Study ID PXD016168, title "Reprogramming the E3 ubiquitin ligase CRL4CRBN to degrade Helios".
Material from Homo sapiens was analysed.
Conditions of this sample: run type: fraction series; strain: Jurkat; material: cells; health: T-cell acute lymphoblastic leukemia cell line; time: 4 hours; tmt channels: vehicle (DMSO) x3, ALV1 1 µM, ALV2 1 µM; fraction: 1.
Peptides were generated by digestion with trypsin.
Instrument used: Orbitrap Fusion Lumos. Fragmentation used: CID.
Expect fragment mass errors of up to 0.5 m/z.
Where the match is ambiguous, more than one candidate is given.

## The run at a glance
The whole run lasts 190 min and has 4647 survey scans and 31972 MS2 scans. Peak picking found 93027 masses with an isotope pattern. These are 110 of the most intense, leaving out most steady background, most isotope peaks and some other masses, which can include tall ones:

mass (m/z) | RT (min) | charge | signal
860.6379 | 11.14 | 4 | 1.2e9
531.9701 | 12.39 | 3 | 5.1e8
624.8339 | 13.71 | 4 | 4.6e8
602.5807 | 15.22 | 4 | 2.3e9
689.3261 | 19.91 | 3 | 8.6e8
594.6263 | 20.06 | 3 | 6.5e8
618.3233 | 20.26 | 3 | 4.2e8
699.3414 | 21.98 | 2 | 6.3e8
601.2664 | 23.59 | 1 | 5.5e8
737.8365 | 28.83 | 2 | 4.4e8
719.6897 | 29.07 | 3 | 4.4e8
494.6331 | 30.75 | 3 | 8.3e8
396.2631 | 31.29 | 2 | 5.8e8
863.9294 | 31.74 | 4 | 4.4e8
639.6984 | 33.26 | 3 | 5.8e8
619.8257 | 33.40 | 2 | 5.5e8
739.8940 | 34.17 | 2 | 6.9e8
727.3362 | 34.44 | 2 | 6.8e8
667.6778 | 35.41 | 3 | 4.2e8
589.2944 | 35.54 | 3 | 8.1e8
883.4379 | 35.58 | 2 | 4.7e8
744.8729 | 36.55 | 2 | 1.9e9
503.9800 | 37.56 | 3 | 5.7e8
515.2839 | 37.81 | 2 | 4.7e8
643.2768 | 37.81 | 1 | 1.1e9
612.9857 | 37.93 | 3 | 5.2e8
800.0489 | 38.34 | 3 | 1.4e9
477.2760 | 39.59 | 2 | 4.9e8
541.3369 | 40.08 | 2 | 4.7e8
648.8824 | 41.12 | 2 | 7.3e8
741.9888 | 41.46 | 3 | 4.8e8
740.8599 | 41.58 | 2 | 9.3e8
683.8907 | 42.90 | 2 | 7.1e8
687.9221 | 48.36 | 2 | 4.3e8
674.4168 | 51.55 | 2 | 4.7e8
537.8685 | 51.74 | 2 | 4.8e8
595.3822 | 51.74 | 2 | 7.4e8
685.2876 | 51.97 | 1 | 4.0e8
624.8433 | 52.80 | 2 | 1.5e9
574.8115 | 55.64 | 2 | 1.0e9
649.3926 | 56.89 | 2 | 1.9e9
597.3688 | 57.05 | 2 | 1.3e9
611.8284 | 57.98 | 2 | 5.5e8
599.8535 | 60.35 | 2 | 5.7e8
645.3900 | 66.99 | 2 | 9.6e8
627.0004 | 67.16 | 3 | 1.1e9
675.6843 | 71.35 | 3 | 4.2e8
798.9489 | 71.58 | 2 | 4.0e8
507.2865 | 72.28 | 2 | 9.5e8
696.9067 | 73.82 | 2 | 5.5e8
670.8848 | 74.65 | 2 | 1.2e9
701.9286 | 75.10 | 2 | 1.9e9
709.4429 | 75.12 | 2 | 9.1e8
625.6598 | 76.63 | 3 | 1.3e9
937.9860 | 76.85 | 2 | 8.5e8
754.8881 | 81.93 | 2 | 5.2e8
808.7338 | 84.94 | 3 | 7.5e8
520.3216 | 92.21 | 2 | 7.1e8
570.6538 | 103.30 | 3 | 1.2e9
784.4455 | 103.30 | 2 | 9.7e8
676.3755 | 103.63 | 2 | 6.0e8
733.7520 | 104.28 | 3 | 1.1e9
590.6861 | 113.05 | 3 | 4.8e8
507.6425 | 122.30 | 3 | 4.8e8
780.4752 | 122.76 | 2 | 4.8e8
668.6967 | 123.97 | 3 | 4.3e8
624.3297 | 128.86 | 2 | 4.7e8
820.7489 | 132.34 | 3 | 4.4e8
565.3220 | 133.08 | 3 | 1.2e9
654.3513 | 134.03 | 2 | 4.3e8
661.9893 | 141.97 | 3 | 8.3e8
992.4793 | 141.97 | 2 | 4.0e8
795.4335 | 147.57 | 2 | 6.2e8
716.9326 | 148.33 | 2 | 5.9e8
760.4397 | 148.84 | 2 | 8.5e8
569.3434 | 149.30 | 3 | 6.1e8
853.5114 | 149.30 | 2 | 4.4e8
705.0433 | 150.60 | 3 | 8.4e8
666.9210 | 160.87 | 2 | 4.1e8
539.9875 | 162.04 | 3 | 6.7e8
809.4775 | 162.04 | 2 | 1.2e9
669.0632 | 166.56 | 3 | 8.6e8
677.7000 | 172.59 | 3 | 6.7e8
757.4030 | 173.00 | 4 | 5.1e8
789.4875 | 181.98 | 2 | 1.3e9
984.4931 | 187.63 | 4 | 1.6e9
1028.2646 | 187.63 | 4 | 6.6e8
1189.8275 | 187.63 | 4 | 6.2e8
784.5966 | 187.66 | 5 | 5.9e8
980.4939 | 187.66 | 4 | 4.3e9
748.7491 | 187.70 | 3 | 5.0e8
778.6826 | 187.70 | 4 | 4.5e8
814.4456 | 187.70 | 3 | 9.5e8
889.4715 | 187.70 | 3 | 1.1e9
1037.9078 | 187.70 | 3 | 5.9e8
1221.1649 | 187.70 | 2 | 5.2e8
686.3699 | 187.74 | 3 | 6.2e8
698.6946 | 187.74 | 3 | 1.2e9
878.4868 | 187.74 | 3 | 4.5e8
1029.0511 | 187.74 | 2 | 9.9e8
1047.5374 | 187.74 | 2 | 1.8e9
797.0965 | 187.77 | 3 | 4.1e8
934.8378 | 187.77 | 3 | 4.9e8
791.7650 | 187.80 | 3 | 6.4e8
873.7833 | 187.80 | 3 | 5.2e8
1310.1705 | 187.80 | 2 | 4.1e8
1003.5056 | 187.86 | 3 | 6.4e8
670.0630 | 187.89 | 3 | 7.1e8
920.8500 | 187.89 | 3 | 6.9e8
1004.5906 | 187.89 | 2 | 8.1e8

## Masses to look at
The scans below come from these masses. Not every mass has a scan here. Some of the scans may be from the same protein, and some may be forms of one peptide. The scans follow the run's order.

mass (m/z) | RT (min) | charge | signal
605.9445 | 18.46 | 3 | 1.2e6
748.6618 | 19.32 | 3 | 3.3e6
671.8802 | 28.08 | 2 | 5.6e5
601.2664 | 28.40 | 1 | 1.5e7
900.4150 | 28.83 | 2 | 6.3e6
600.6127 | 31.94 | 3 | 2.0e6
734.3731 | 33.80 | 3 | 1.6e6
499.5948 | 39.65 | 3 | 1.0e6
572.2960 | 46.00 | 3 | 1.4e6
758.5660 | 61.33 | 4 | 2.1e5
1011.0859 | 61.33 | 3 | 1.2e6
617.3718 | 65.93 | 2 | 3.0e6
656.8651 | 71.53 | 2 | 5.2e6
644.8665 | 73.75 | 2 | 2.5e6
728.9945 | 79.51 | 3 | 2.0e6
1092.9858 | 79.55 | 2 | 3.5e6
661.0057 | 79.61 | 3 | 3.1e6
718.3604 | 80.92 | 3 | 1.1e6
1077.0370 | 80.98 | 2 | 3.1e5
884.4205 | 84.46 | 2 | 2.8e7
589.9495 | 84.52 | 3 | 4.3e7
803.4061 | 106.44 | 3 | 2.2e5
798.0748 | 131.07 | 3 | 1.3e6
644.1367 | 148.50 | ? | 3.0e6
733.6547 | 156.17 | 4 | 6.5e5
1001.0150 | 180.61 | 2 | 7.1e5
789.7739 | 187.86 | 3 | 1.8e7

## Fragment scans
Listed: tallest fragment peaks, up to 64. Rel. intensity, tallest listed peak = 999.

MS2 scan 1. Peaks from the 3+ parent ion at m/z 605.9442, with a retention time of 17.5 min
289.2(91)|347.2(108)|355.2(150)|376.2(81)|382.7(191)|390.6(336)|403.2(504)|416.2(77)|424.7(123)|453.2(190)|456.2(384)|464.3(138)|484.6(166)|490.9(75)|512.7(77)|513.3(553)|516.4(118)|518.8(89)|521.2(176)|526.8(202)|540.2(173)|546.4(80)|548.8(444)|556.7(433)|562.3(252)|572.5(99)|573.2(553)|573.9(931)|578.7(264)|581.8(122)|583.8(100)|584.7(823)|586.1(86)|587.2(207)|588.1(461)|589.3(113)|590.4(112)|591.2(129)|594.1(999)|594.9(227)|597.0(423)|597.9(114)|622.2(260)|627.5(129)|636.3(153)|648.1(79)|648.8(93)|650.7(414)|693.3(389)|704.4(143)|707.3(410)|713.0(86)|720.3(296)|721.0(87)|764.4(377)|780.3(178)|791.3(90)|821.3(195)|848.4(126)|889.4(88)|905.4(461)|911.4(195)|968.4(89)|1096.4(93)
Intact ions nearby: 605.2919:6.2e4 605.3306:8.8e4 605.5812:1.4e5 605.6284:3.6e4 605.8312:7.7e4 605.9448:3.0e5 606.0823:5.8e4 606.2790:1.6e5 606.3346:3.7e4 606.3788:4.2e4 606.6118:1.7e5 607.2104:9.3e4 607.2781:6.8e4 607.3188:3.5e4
Identified fragments: y2 at 289.2, y3 at 403.2, y4 at 516.4, y5 at 573.2, y6 at 720.3, y7 at 791.3, y8 at 848.4, y8++ at 424.7, y9 at 905.4, y9++ at 453.2, y10++ at 518.8, b3 at 546.4, b5 at 780.3, b6 at 911.4, b7 at 968.4, b7++ at 484.6, b8++ at 513.3, b9 at 1096.4, b9++ at 548.8, b10++ at 622.2, b11++ at 650.7, b12++ at 707.3, b13++ at 764.4, b14++ at 821.3
Likeliest peptide: (+229.16)-MGQM(+31.99)AMGGAM(+15.99)GINNR [about even, 55%]; (+229.16)-M(+31.99)GQMAMGGAM(+15.99)GINNR [less likely, 35%]
Protein: Non-POU domain-containing octamer-binding protein (NONO, Q15233)

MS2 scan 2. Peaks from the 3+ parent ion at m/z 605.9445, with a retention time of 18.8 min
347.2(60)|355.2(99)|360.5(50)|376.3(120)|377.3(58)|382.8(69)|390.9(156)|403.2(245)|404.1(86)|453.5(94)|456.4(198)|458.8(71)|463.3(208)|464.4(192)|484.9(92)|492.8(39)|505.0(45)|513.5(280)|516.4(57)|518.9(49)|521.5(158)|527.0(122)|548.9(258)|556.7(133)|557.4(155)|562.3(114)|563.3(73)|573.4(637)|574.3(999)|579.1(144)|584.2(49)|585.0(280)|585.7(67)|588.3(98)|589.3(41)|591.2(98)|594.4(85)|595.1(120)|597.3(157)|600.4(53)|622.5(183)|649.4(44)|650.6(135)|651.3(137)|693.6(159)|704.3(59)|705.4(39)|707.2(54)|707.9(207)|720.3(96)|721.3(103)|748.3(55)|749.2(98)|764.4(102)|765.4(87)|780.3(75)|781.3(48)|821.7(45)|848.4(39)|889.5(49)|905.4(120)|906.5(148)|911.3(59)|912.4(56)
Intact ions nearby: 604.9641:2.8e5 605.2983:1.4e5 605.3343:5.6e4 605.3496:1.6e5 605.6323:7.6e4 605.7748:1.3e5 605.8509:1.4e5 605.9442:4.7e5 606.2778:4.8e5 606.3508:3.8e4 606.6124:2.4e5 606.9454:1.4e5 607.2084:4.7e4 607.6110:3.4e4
Identified fragments: y3 at 403.2, y4 at 516.4, y5 at 573.4, y6 at 720.3, y8 at 848.4, y9 at 905.4, y9++ at 453.5, y10++ at 518.9, b5 at 780.3, b6 at 911.3, b7++ at 484.9, b8++ at 513.5, b9++ at 548.9, b10++ at 622.5, b13++ at 764.4, y3 isotope at 404.1, b5 isotope at 781.3
Likeliest peptide: (+229.16)-MGQM(+31.99)AMGGAM(+15.99)GINNR [about even, 45%]; (+229.16)-M(+31.99)GQMAMGGAM(+15.99)GINNR [less likely, 35%]
Protein: Non-POU domain-containing octamer-binding protein (NONO, Q15233), if the peptide is right

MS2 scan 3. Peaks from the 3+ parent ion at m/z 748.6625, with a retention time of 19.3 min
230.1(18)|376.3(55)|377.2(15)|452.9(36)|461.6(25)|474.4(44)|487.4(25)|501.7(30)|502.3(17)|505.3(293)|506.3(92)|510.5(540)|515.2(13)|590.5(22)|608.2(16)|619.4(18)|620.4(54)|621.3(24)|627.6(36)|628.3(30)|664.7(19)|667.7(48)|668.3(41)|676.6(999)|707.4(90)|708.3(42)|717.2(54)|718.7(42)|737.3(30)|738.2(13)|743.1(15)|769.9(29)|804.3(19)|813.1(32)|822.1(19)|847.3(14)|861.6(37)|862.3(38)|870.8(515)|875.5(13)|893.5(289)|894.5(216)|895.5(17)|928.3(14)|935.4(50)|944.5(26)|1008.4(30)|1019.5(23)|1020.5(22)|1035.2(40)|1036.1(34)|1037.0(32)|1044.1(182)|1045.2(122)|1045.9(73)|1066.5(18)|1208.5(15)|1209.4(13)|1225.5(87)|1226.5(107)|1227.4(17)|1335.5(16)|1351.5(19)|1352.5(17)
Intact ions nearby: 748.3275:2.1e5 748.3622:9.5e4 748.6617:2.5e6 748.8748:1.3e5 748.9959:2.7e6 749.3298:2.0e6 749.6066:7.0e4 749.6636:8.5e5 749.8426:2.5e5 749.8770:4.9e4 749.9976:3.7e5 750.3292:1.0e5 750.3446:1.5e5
Identified fragments: y1 at 376.3, y2 at 505.3, y3 at 620.4, y4 at 707.4, y5 at 893.5, y6 at 1008.4, y8 at 1225.5, b5++ at 452.9, b6 at 1019.5, b6++ at 510.5, b7++ at 590.5, b9++ at 676.6, b11++ at 813.1, b12++ or y12++ at 870.8, y1 isotope at 377.2, y2 isotope at 506.3, y3 isotope at 621.3, y4 isotope at 708.3
Likeliest peptide: (+229.16)-C(+57.02)DRENDC(+57.02)GDWSDEK(+229.16) [almost certain, 99%]
Protein: Sortilin-related receptor (SORL1, Q92673)

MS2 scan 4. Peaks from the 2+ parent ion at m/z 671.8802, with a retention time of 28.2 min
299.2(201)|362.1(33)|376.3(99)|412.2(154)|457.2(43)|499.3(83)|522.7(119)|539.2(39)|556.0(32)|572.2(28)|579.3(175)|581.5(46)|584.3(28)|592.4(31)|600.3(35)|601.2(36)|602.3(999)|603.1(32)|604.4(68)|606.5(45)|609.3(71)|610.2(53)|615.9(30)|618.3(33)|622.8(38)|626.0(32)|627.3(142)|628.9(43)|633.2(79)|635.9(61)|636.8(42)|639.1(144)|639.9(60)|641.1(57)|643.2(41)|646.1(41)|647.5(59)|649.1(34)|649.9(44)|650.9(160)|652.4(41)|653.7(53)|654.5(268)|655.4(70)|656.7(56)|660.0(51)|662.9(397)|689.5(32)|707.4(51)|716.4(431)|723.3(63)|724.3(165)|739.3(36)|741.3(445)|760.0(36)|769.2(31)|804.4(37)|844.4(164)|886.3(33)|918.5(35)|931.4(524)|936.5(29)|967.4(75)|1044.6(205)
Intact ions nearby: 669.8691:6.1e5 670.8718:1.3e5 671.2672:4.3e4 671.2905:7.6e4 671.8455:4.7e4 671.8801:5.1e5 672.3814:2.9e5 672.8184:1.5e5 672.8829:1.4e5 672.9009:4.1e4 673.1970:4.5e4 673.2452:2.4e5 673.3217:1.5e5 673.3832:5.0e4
Identified fragments: y1 at 376.3, y3 at 602.3, y4 at 716.4, y5 at 844.4, y6 at 931.4, y7 at 1044.6, y7++ at 522.7, y8++ at 579.3, b3 at 299.2, b4 at 412.2, b5 at 499.3, b6 at 627.3, b7 at 741.3, b9 at 967.4, y3-H2O at 584.3, b6-H2O at 609.3, b7-H2O at 723.3, b7-NH3 at 724.3, precursor-H2O++ at 662.9
Likeliest peptide: NALLSQNPEK(+229.16) [almost certain, 99%]
Protein: 55 kDa erythrocyte membrane protein (MPP1, Q00013)

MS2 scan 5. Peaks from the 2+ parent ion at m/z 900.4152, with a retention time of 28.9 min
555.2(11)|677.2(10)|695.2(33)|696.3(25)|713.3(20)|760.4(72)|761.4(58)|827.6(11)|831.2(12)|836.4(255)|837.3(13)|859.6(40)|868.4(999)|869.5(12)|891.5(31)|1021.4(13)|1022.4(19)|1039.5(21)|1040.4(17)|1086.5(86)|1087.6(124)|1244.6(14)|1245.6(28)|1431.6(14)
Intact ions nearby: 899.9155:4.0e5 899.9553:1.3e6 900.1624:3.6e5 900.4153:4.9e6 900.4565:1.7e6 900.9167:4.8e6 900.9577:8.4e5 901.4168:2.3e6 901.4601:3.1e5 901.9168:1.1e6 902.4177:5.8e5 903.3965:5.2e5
Identified fragments: precursor-H2O++ at 891.5
Likeliest peptide: (+229.16)-MGQMAM(+15.99)GGAM(+15.99)GINNR [less likely, 30%]; (+229.16)-M(+15.99)GQMAMGGAM(+15.99)GINNR [less likely, 5%]; (+229.16)-M(+15.99)GQMAM(+15.99)GGAMGINNR [less likely, 5%]; (+229.16)-M(+15.99)GQM(+15.99)AMGGAMGINNR [less likely, 5%]
Protein: Non-POU domain-containing octamer-binding protein (NONO, Q15233), if the peptide is right

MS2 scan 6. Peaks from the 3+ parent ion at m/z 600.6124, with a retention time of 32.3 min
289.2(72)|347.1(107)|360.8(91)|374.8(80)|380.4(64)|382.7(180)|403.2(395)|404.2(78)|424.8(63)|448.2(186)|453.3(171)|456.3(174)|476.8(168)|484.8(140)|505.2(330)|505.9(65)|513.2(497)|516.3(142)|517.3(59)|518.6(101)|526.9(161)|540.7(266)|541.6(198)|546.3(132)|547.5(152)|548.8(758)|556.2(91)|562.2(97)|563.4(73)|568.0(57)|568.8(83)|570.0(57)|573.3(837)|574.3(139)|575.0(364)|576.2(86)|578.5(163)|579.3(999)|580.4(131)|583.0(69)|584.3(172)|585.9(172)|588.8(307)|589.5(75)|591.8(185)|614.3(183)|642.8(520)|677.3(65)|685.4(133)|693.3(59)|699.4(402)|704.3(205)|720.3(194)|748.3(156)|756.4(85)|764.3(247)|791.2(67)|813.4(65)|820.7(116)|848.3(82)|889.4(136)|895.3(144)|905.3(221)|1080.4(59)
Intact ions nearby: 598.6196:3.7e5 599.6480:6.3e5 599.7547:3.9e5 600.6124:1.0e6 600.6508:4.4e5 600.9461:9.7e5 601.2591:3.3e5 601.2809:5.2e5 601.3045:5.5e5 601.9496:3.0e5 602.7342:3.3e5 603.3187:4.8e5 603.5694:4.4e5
Identified fragments: y2 at 289.2, y3 at 403.2, y4 at 516.3, y5 at 573.3, y6 at 720.3, y6++ at 360.8, y7 at 791.2, y8 at 848.3, y8++ at 424.8, y9 at 905.3, y9++ at 453.3, y10++ at 518.6, b3 at 546.3, b4 at 693.3, b5 at 764.3, b6 at 895.3, b7++ at 476.8, b8++ at 505.2, b9 at 1080.4, b9++ at 540.7, b10++ at 614.3, b11++ at 642.8, b12++ at 699.4, b13++ at 756.4, b14++ at 813.4, y3 isotope at 404.2, y4 isotope at 517.3, y5 isotope at 574.3
Likeliest peptide: (+229.16)-MGQM(+15.99)AMGGAM(+15.99)GINNR [about even, 40%]; (+229.16)-M(+15.99)GQMAMGGAM(+15.99)GINNR [less likely, 35%]; (+229.16)-MGQMAM(+15.99)GGAM(+15.99)GINNR [less likely, 25%]
Protein: Non-POU domain-containing octamer-binding protein (NONO, Q15233)

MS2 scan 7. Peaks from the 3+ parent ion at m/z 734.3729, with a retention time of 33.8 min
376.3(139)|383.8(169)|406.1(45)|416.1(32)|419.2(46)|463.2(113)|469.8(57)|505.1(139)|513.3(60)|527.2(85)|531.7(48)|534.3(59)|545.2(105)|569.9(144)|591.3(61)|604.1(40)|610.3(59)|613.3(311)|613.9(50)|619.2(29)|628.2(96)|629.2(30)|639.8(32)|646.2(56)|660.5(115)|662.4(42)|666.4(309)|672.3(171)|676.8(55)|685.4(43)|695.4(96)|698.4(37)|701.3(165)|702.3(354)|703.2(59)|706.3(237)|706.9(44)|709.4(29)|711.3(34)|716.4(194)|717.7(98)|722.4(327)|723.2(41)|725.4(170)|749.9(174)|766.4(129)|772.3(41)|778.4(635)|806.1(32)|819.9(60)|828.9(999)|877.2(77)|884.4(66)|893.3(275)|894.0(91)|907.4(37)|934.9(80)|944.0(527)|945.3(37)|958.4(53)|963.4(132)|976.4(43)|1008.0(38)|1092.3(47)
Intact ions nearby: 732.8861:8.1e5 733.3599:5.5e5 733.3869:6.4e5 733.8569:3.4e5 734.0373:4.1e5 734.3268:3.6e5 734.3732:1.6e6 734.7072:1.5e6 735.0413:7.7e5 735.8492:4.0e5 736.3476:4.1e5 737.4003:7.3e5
Identified fragments: y1 at 376.3, y2 at 513.3, y5 at 766.4, y5++ at 383.8, y9++ at 569.9, y10++ at 613.3, y11++ at 706.3, y12++ at 749.9, y13++ at 778.4, y14++ at 828.9, y15++ at 893.3, y16++ at 944.0, y17++ at 1008.0, y18+++ at 701.3, b4 at 416.1, b5 at 545.2, b6 at 646.2, b9 at 976.4, b5-H2O at 527.2, b6-H2O at 628.2, b7-H2O at 685.4, b8-H2O at 772.3, b9-H2O at 958.4
Likeliest peptide: VSQTETGSWSAETAPGVHK(+229.16) [almost certain, 99%]
Protein: SH2 domain-containing protein 1A (SH2D1A, O60880)

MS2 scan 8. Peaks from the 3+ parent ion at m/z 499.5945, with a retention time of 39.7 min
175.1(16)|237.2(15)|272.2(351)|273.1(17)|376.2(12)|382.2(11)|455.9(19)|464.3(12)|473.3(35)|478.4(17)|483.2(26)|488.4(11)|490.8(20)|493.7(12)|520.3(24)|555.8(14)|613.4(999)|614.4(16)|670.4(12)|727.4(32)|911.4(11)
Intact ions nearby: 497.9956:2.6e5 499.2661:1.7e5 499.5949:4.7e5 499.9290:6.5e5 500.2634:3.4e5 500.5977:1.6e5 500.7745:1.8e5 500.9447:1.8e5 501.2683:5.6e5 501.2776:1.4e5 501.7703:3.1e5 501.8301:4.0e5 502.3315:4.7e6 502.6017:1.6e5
Identified fragments: y2 at 272.2, b7++ at 520.3, b9++ at 613.4
Likeliest peptide: (+229.16)-PHLGEFEADPR [almost certain, 99%]
Protein: UMP-CMP kinase 2, mitochondrial (CMPK2, Q5EBM0)

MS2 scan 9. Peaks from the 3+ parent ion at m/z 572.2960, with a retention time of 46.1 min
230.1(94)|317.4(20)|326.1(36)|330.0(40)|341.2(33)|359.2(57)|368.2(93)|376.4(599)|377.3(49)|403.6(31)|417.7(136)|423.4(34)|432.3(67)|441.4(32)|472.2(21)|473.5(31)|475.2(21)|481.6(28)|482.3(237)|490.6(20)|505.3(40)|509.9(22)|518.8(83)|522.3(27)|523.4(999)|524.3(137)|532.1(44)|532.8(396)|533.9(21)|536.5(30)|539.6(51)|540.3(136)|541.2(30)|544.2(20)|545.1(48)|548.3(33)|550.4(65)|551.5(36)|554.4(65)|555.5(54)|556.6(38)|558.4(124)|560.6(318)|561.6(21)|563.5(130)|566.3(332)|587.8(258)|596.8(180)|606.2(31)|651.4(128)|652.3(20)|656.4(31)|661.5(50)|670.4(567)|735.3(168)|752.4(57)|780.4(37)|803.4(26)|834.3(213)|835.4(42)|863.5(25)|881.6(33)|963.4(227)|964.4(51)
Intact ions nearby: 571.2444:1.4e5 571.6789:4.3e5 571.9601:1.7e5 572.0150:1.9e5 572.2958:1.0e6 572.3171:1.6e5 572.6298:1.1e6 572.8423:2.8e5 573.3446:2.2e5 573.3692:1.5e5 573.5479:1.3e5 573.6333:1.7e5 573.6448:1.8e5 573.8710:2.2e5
Identified fragments: y1 at 376.4, y2 at 523.4, y3 at 651.4, y4 at 752.4, y5 at 881.6, y5++ at 441.4, b3 at 606.2, b4 at 735.3, b5 at 834.3, b5++ at 417.7, b6 at 963.4, b7++ at 532.8, b8++ at 596.8, b9++ at 670.4, y1-NH3 at 359.2, y2-H2O at 505.3, b8-H2O++ at 587.8, precursor-H2O+++ at 566.3, y1 isotope at 377.3, y2 isotope at 524.3, y3 isotope at 652.3, b5 isotope at 835.4, b6 isotope at 964.4
Likeliest peptide: (+229.16)-DM(+15.99)NEVETQFK(+229.16) [almost certain, 99%]
Protein: Endoplasmic reticulum aminopeptidase 1 (ERAP1, Q9NZ08)

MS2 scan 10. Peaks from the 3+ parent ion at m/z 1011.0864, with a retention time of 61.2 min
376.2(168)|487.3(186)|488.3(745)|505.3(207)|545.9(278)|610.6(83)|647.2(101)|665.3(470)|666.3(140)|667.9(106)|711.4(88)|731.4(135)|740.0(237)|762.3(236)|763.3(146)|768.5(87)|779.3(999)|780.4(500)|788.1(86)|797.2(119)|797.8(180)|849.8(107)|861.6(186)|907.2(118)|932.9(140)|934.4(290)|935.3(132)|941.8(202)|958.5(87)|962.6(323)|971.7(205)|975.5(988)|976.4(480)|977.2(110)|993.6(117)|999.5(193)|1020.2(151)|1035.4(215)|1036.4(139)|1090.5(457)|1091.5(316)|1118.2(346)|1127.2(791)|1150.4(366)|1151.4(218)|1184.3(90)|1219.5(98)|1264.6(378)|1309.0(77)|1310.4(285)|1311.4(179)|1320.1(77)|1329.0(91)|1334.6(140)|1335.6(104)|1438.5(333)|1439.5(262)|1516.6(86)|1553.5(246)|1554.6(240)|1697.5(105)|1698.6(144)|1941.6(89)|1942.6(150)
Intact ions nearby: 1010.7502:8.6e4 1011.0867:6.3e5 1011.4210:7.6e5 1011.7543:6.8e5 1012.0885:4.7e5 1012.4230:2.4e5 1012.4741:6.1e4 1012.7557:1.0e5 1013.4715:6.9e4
Identified fragments: y1 at 376.2, y2 at 505.3, y3 at 665.3, y4 at 779.3, y6 at 975.5, y6++ at 488.3, y7 at 1090.5, y7++ at 545.9, y8 at 1219.5, y9 at 1334.6, y9++ at 667.9, y10++ at 711.4, y11++ at 740.0, y12++ at 797.8, y13++ at 861.6, y14++ at 941.8, y21++ at 1309.0, b2 at 487.3, b3 at 647.2, b4 at 762.3, b6 at 934.4, b7 at 1035.4, b8 at 1150.4, b9 at 1310.4, b10 at 1438.5, b11 at 1553.5, b13 at 1697.5, b13++ at 849.8, b14++ at 907.2, b15 at 1941.6, b15++ at 971.7, b18++ at 1127.2, y6-NH3 at 958.5, b11-H2O++ at 768.5, b15-H2O++ at 962.6, y14-NH3++ or y14-H2O++ at 932.9, y3 isotope at 666.3, b4 isotope at 763.3, y4 isotope at 780.4, b6 isotope at 935.3, y6 isotope at 976.4, b7 isotope at 1036.4, y7 isotope at 1091.5, b8 isotope at 1151.4, b9 isotope at 1311.4, y9 isotope at 1335.6, b10 isotope at 1439.5, b11 isotope at 1554.6
Likeliest peptide: (+229.16)-WAC(+57.02)DGDTDC(+57.02)QDGSDEDPVNC(+57.02)EK(+229.16) [almost certain, 99%]
Protein: Sortilin-related receptor (SORL1, Q92673)

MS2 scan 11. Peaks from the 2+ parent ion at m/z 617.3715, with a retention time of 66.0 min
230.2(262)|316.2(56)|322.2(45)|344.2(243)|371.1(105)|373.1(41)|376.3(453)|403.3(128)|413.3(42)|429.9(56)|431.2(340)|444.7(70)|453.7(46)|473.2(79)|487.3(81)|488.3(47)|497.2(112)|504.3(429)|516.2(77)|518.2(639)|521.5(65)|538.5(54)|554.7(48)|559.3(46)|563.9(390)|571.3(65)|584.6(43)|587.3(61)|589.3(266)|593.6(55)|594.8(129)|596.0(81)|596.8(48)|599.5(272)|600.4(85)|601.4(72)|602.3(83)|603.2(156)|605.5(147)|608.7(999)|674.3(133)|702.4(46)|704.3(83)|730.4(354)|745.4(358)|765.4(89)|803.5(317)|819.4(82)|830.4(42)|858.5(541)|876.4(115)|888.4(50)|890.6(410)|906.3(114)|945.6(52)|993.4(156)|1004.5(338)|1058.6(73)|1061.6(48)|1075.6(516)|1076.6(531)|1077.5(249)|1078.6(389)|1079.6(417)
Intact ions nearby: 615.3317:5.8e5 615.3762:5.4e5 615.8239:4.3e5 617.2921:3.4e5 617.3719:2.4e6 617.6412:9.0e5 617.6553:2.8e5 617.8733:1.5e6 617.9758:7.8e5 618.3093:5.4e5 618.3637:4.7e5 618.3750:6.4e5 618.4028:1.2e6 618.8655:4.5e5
Identified fragments: none
Likeliest peptide: unassigned

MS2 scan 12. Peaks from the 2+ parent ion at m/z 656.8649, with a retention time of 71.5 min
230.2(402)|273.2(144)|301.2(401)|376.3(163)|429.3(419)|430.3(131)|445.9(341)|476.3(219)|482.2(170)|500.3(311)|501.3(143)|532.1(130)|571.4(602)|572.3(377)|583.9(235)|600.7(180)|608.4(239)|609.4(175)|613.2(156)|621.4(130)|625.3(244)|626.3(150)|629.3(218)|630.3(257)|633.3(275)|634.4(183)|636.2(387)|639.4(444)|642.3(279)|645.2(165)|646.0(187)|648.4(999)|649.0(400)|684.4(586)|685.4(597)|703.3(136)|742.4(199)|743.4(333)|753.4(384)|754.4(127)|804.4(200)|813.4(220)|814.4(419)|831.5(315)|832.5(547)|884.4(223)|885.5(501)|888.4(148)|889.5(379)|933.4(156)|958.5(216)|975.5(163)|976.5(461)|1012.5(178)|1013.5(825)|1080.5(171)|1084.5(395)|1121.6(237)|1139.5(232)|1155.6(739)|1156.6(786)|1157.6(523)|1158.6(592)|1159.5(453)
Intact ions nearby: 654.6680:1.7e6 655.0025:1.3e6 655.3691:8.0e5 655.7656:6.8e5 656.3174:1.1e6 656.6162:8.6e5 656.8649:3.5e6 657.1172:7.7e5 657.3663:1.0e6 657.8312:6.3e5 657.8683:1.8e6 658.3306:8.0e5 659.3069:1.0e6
Identified fragments: y4 at 482.2, y5 at 629.3, y6 at 742.4, y7 at 813.4, y8 at 884.4, y9 at 1012.5, b1 at 301.2, b2 at 429.3, b3 at 500.3, b4 at 571.4, b5 at 684.4, b6 at 831.5, b7 at 888.4, b8 at 975.5, b8-NH3 at 958.5, b9-NH3 at 1121.6, a1 at 273.2, b2 isotope at 430.3, b3 isotope at 501.3
Likeliest peptide: (+229.16)-AQAALFGSYR [almost certain, 99%]
Protein: DENN domain-containing protein 1B (DENND1B, Q6P3S1)

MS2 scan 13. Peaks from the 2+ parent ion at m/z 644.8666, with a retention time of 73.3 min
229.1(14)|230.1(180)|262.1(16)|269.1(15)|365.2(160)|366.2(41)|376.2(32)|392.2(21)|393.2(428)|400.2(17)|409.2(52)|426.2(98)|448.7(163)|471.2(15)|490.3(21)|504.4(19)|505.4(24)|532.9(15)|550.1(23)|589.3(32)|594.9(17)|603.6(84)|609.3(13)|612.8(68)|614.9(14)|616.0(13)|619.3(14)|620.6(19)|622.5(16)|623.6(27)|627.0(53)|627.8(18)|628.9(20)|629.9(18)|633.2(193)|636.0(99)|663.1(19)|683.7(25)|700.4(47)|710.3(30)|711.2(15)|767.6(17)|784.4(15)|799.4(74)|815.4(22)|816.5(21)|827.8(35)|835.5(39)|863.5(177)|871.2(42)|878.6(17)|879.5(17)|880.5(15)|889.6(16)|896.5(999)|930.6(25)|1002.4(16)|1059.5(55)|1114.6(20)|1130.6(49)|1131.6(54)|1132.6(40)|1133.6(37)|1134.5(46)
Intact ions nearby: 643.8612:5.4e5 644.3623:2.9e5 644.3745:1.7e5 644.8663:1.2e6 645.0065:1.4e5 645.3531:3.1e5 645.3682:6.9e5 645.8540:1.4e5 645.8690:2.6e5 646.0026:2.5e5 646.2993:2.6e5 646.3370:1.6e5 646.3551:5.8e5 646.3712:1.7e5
Identified fragments: y4 at 426.2, y5 at 589.3, y7 at 799.4, y8 at 896.5, y8++ at 448.7, b1 at 393.2, b2 at 490.3, b4 at 700.4, b5 at 863.5, b8 at 1114.6, y4-NH3 at 409.2, a1 at 365.2, a5 at 835.5, precursor-H2O++ at 636.0
Likeliest peptide: (+229.16)-YPPLYPPGR [almost certain, 99%]
Protein: Diacylglycerol lipase-beta (DAGLB, Q8NCG7)

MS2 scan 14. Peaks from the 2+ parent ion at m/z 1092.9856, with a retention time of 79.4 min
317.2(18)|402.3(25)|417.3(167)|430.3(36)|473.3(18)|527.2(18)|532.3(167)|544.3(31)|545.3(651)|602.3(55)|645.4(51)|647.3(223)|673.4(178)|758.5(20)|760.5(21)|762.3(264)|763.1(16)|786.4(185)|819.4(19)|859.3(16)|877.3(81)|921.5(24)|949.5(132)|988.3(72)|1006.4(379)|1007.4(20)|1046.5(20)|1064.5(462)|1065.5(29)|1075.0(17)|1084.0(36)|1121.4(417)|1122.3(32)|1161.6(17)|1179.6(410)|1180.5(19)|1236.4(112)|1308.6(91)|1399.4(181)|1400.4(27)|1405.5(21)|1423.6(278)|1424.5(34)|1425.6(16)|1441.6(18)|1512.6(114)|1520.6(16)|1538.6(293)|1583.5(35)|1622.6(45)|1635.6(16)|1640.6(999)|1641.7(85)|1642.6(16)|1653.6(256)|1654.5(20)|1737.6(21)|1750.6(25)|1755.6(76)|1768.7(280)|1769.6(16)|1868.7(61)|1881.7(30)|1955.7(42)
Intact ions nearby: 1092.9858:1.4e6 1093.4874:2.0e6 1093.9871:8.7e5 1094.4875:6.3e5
Identified fragments: y3 at 417.3, y4 at 532.3, y5 at 647.3, y6 at 762.3, y7 at 877.3, y8 at 1006.4, y9 at 1121.4, y10 at 1236.4, y11 at 1399.4, y12 at 1512.6, y13 at 1583.5, y14 at 1640.6, y15 at 1755.6, y16 at 1868.7, b1 at 317.2, b2 at 430.3, b3 at 545.3, b4 at 602.3, b5 at 673.4, b6 at 786.4, b7 at 949.5, b8 at 1064.5, b9 at 1179.6, b10 at 1308.6, b11 at 1423.6, b12 at 1538.6, b13 at 1653.6, b14 at 1768.7, b15 at 1881.7, y7-H2O at 859.3, y8-H2O at 988.3, y14-H2O at 1622.6, y15-H2O at 1737.6, b3-H2O at 527.2, b8-H2O at 1046.5, b9-H2O at 1161.6, b11-H2O at 1405.5, b12-H2O at 1520.6, b14-H2O at 1750.6, a2 at 402.3, a5 at 645.4, a6 at 758.5, a7 at 921.5, precursor-H2O++ at 1084.0, y8 isotope at 1007.4, b8 isotope at 1065.5, y9 isotope at 1122.3, b9 isotope at 1180.5, y11 isotope at 1400.4, b11 isotope at 1424.5, y14 isotope at 1641.7, b13 isotope at 1654.5, b14 isotope at 1769.6
Likeliest peptide: (+229.16)-SLDGALYDDEDDDDIER [almost certain, 99%]
Protein: DENN domain-containing protein 1B (DENND1B, Q6P3S1)

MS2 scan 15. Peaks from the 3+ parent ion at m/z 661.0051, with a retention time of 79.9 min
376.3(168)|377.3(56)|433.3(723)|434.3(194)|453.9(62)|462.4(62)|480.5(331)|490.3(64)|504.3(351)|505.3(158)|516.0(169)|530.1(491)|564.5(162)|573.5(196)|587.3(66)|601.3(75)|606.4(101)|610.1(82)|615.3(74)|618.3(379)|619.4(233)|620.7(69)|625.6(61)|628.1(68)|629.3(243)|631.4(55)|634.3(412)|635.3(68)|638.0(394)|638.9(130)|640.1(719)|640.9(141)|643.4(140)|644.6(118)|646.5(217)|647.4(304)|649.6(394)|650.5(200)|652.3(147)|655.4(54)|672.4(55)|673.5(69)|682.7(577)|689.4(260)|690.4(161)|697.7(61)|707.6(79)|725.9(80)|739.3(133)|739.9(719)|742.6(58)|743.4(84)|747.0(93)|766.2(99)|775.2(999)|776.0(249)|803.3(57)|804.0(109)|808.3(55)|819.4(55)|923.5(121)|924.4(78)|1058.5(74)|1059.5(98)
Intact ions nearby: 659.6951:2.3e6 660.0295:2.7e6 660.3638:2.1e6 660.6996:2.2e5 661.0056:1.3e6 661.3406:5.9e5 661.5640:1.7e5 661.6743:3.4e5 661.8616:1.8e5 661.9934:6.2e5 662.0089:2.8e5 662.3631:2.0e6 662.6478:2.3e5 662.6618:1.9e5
Identified fragments: y1 at 376.3, y2 at 433.3, y3 at 504.3, y4 at 618.3, y5 at 689.4, y7 at 923.5, y7++ at 462.4, y9++ at 620.7, y10++ at 649.6, b3 at 587.3, b6++ at 480.5, b7 at 1058.5, b7++ at 530.1, b8++ at 573.5, b10++ at 682.7, b11++ at 739.3, b12++ at 775.2, b13++ at 803.3, y4-NH3 at 601.3, y5-NH3 at 672.4, y6-NH3 at 819.4, b9-H2O++ at 638.0, y1 isotope at 377.3, y2 isotope at 434.3, y3 isotope at 505.3, y7 isotope at 924.4
Likeliest peptide: (+229.16)-HYGPGW(+31.99)VSM(+15.99)ANAGK(+229.16) [highly likely, 85%]
Protein: Peptidyl-prolyl cis-trans isomerase B (PPIB, P23284)

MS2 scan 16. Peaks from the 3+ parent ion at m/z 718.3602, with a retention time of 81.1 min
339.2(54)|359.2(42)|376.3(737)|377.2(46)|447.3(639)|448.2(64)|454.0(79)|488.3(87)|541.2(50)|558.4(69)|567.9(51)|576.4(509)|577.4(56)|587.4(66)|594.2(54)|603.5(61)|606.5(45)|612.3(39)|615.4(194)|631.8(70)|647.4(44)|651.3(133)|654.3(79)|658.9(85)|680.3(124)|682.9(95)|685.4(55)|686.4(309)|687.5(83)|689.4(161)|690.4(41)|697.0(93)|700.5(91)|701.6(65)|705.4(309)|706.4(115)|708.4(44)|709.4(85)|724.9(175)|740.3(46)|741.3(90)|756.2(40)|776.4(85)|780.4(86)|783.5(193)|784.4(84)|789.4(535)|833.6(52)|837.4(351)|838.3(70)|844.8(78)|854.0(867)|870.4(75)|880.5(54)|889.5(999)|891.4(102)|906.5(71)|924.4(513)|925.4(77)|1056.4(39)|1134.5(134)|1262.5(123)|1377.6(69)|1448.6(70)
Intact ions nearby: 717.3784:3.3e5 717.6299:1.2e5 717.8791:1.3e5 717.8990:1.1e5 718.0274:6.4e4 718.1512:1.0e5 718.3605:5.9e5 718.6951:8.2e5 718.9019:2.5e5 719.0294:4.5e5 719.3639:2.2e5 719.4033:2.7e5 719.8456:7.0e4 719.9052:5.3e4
Identified fragments: y1 at 376.3, y2 at 447.3, y3 at 576.4, y4 at 705.4, y5 at 776.4, y6 at 891.4, y9++ at 615.4, y10++ at 658.9, y13++ at 833.6, b1 at 359.2, b2 at 488.3, b3 at 651.3, b4 at 708.4, b5 at 837.4, b6 at 924.4, b8 at 1134.5, b8++ at 567.9, b9 at 1262.5, b9++ at 631.8, b10 at 1377.6, b10++ at 689.4, b11 at 1448.6, b11++ at 724.9, b12++ at 789.4, b13++ at 854.0, b14++ at 889.5, y9-H2O++ at 606.5, b6-H2O at 906.5, b12-H2O++ at 780.4, b14-H2O++ at 880.5, a4 or b10-H2O++ at 680.3, y1 isotope at 377.2, y2 isotope at 448.2, y3 isotope at 577.4, y4 isotope at 706.4, b5 isotope at 838.3, b6 isotope at 925.4
Likeliest peptide: (+229.16)-EEYGESPLQDAEEAK(+229.16) [almost certain, 99%]
Protein: Dual specificity protein phosphatase 22 (DUSP22, Q9NRW4)

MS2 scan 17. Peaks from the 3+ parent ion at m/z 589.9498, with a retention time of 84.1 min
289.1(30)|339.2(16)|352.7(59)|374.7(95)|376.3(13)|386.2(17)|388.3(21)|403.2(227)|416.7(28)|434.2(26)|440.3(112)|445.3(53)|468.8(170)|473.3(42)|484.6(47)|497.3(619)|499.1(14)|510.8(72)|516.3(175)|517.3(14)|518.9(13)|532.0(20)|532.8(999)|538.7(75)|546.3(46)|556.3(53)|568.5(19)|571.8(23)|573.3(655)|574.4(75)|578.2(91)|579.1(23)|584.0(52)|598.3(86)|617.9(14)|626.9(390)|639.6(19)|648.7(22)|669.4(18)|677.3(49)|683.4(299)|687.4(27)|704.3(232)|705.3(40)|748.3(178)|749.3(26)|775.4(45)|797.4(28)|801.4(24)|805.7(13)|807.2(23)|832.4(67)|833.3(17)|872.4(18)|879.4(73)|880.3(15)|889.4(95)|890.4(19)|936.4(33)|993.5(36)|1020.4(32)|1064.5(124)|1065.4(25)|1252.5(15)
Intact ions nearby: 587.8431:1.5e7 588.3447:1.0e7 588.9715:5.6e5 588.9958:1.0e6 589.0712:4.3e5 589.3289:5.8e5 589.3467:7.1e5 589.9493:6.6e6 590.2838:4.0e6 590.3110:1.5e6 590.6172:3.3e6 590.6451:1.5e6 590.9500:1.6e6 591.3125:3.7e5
Identified fragments: y2 at 289.1, y3 at 403.2, y4 at 516.3, y5 at 573.3, y6 at 704.3, y6++ at 352.7, y7 at 775.4, y7++ at 388.3, y8 at 832.4, y8++ at 416.7, y9 at 889.4, y9++ at 445.3, y10 at 1020.4, y10++ at 510.8, b4 at 677.3, b5 at 748.3, b5++ at 374.7, b6 at 879.4, b6++ at 440.3, b7 at 936.4, b7++ at 468.8, b8 at 993.5, b8++ at 497.3, b9 at 1064.5, b9++ at 532.8, b10++ at 598.3, b11 at 1252.5, b11++ at 626.9, b12++ at 683.4, b14++ at 797.4, y5-NH3 at 556.3, y6-NH3 at 687.4, y4 isotope at 517.3, y5 isotope at 574.4, y6 isotope at 705.3, b5 isotope at 749.3, y8 isotope at 833.3, b6 isotope at 880.3, y9 isotope at 890.4, b9 isotope at 1065.4
Likeliest peptide: (+229.16)-MGQMAMGGAMGINNR [almost certain, 99%]
Protein: Non-POU domain-containing octamer-binding protein (NONO, Q15233)

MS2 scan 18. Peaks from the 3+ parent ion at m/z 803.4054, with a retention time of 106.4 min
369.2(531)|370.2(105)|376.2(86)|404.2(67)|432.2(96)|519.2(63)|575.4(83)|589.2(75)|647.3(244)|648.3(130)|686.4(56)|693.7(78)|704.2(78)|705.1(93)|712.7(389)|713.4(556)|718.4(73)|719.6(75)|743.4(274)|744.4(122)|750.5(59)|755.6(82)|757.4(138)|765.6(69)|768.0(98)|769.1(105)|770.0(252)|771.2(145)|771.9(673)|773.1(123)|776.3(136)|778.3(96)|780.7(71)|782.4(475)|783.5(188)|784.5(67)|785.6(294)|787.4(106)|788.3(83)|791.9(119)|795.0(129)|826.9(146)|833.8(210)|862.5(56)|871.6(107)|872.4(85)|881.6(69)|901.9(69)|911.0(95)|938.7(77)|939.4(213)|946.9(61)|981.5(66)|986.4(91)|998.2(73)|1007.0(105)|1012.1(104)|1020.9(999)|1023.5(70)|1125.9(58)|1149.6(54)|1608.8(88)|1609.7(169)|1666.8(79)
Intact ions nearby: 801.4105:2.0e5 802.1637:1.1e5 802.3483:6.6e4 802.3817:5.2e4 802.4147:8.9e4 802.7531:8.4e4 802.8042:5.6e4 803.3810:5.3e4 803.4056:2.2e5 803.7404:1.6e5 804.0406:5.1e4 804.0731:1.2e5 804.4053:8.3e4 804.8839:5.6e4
Identified fragments: y3 at 369.2, y5 at 589.2, y7 at 743.4, y9 at 871.6, y14++ at 776.3, y16++ at 881.6, b3 at 519.2, b4 at 647.3, b7 at 986.4, b8 at 1149.6, b8++ at 575.4, b10++ at 712.7, b12 at 1608.8, b13++ at 833.8, b16++ at 939.4, b17++ at 1020.9, y8-H2O at 782.4, y3 isotope at 370.2, b4 isotope at 648.3, y8-H2O isotope at 783.5
Likeliest peptide: (+229.16)-AAFQPNQYQM(+15.99)LAGPGGYPPR [almost certain, 99%]
Protein: 5'-3' exoribonuclease 2 (XRN2, Q9H0D6)

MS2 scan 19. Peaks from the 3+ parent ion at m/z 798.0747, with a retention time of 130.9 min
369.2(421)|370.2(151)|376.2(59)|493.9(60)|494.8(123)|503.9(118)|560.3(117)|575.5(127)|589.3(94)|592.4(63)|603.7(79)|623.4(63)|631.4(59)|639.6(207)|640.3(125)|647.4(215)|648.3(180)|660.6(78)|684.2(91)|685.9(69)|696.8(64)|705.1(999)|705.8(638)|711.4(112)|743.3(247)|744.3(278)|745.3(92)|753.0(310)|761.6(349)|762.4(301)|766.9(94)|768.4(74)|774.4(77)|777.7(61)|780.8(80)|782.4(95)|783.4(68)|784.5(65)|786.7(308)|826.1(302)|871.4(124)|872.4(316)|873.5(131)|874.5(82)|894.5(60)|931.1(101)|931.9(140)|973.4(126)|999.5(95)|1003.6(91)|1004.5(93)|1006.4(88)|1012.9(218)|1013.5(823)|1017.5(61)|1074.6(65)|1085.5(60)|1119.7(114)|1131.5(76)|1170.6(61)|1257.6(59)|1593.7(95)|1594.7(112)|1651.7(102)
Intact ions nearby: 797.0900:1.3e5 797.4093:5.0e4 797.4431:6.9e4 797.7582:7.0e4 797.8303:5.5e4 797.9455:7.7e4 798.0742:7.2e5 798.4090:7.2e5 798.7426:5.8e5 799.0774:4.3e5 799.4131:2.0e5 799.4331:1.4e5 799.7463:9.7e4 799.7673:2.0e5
Against scan 18, the neutral mass is about 15.99 Da lighter. Recurring here: that scan's b4, y3, y5, y7 and y9. Moved by the same mass, divided by the ion's charge: scan 18's b10++ to 705.1, b16++ to 931.1, b17++ to 1012.9, y14++ to 768.4.
Identified fragments: y3 at 369.2, y5 at 589.3, y7 at 743.3, y9 at 871.4, y14++ at 768.4, b4 at 647.4, b5 at 744.3, b10++ at 705.1, b11++ at 761.6, b16++ at 931.1, b17++ at 1012.9, y8-H2O at 782.4, b8-H2O at 1131.5, b17-H2O++ at 1003.6, y3 isotope at 370.2, b5 isotope at 745.3
Likeliest peptide: (+229.16)-AAFQPNQYQMLAGPGGYPPR [highly likely, 90%]
Protein: 5'-3' exoribonuclease 2 (XRN2, Q9H0D6)

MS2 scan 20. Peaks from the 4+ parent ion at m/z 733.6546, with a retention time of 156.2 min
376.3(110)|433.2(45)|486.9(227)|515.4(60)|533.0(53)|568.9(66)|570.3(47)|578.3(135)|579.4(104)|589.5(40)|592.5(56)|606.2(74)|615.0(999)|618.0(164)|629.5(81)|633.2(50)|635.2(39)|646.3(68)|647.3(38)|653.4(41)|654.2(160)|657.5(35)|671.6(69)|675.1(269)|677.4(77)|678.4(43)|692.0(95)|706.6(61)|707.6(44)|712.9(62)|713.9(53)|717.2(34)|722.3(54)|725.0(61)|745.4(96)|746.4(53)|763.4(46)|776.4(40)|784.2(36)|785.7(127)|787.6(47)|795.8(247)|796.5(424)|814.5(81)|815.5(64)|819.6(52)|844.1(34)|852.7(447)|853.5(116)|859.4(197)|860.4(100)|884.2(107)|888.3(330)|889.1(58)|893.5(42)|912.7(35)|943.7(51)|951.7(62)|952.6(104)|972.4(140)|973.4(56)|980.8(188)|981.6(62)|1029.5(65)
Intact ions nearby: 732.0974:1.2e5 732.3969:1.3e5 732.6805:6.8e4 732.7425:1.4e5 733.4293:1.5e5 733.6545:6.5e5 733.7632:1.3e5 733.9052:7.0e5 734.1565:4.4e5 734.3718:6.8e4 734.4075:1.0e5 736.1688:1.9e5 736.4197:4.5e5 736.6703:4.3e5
Identified fragments: y1 at 376.3, y3 at 578.3, y4 at 677.4, y5 at 814.5, y9++ at 618.0, y10++ at 675.1, y12++ at 795.8, y13++ at 852.7, y14++ at 888.3, y16++ at 980.8, y16+++ at 654.2, y17+++ at 692.0, b4 at 646.3, b5 at 745.4, b6 at 859.4, b8 at 1029.5, b10++ at 615.0, b20+++ at 785.7, b4 isotope at 647.3, y4 isotope at 678.4, b5 isotope at 746.4, b6 isotope at 860.4
Likeliest peptide: (+229.16)-TEEGVNLGQALLENGIIHHVSDK(+229.16) [almost certain, 99%]
Protein: Phosphatidylinositol 3,4,5-trisphosphate-dependent Rac exchanger 1 protein (PREX1, Q8TCU6)

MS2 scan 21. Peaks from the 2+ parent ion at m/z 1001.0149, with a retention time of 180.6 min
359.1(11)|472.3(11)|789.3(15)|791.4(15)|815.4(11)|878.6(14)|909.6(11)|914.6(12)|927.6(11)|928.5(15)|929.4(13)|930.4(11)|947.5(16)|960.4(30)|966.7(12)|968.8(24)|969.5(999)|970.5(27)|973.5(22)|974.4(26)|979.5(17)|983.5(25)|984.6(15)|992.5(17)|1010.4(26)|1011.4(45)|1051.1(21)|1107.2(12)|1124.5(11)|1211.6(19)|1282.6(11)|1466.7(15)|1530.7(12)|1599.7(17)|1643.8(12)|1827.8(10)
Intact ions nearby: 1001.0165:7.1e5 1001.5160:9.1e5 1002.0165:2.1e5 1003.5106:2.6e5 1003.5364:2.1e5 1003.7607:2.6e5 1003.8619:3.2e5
Identified fragments: y8 at 1010.4, b7-H2O at 973.5, b7-NH3 at 974.4
Likeliest peptide: (+229.16)-ELTM(+15.99)ASLPFTFDVER [highly likely, 90%]
Protein: 5'-3' exoribonuclease 2 (XRN2, Q9H0D6)

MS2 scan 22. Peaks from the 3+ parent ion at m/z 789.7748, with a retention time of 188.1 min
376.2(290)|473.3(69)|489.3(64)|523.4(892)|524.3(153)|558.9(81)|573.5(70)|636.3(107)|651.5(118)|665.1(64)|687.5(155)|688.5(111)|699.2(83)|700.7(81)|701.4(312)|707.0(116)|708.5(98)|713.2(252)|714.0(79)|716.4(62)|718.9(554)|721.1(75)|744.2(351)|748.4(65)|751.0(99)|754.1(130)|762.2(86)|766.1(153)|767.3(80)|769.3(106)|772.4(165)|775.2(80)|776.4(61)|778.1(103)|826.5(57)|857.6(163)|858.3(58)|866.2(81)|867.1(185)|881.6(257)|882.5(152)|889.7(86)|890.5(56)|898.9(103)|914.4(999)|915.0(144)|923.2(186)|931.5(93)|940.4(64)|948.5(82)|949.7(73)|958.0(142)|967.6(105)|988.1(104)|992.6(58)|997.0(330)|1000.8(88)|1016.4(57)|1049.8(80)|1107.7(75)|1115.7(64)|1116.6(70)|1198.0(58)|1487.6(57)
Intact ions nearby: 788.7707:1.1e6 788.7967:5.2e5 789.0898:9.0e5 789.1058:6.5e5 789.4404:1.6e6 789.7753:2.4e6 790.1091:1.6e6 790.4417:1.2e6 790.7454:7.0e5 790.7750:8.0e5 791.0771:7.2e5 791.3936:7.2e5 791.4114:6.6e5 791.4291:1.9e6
Identified fragments: y1 at 376.2, y2 at 523.4, y3 at 636.3, y6 at 967.6, b4 at 701.4, b7 at 1016.4, b8 at 1115.7, b10++ at 651.5, b11++ at 700.7, b15++ at 923.2, b16++ at 997.0, y14-H2O++ at 881.6, b14-H2O++ at 857.6, b15-H2O++ at 914.4, y2 isotope at 524.3
Likeliest peptide: (+229.16)-VQMIMLAVGEVEDSIFK(+229.16) [highly likely, 95%]
Protein: 5'-3' exoribonuclease 2 (XRN2, Q9H0D6)

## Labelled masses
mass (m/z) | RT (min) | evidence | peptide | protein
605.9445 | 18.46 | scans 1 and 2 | (+229.16)-MGQM(+31.99)AMGGAM(+15.99)GINNR (site uncertain) | NONO
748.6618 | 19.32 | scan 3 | (+229.16)-C(+57.02)DRENDC(+57.02)GDWSDEK(+229.16) | SORL1
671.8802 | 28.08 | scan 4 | NALLSQNPEK(+229.16) | MPP1
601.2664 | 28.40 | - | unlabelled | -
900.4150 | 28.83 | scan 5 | (+229.16)-MGQMAM(+15.99)GGAM(+15.99)GINNR (only a guess) | NONO, if the peptide is right
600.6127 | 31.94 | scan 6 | (+229.16)-MGQM(+15.99)AMGGAM(+15.99)GINNR (site uncertain) | NONO
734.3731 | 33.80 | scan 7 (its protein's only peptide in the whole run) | VSQTETGSWSAETAPGVHK(+229.16) | SH2D1A (rests on one peptide)
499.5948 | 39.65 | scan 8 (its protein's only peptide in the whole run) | (+229.16)-PHLGEFEADPR | CMPK2 (rests on one peptide)
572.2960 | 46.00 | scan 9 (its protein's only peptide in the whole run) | (+229.16)-DM(+15.99)NEVETQFK(+229.16) | ERAP1 (rests on one peptide)
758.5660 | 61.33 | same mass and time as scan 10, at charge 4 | (+229.16)-WAC(+57.02)DGDTDC(+57.02)QDGSDEDPVNC(+57.02)EK(+229.16) | SORL1
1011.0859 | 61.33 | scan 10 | (+229.16)-WAC(+57.02)DGDTDC(+57.02)QDGSDEDPVNC(+57.02)EK(+229.16) | SORL1
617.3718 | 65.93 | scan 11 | unlabelled | -
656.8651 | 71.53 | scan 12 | (+229.16)-AQAALFGSYR | DENND1B
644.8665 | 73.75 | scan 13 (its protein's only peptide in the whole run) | (+229.16)-YPPLYPPGR | DAGLB (rests on one peptide)
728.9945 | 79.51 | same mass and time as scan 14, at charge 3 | (+229.16)-SLDGALYDDEDDDDIER | DENND1B
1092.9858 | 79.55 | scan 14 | (+229.16)-SLDGALYDDEDDDDIER | DENND1B
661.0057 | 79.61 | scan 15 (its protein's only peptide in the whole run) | (+229.16)-HYGPGW(+31.99)VSM(+15.99)ANAGK(+229.16) | PPIB (rests on one peptide)
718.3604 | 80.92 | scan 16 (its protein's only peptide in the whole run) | (+229.16)-EEYGESPLQDAEEAK(+229.16) | DUSP22 (rests on one peptide)
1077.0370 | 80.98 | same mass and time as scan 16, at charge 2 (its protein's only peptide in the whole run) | (+229.16)-EEYGESPLQDAEEAK(+229.16) | DUSP22 (rests on one peptide)
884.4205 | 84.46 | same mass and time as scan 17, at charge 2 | (+229.16)-MGQMAMGGAMGINNR | NONO
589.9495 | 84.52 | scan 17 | (+229.16)-MGQMAMGGAMGINNR | NONO
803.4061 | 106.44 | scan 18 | (+229.16)-AAFQPNQYQM(+15.99)LAGPGGYPPR | XRN2
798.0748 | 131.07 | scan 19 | (+229.16)-AAFQPNQYQMLAGPGGYPPR | XRN2
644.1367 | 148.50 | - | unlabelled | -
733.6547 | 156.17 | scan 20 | (+229.16)-TEEGVNLGQALLENGIIHHVSDK(+229.16) | PREX1
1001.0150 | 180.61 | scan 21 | (+229.16)-ELTM(+15.99)ASLPFTFDVER | XRN2
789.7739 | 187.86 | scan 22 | (+229.16)-VQMIMLAVGEVEDSIFK(+229.16) | XRN2

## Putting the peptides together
- Scans 3 and 10: 2 peptides of Sortilin-related receptor (SORL1, Q92673). These scans cover residues 1216-1237 and 1388-1401 of its 2214 residues.
- Scans 12 and 14: 2 peptides of DENN domain-containing protein 1B (DENND1B, Q6P3S1). These scans cover residues 333-342 and 514-530 of its 775 residues.
- Scans 18, 19, 21 and 22: 3 peptides of 5'-3' exoribonuclease 2 (XRN2, Q9H0D6). These scans cover residues 316-330, 389-405 and 902-921 of its 950 residues.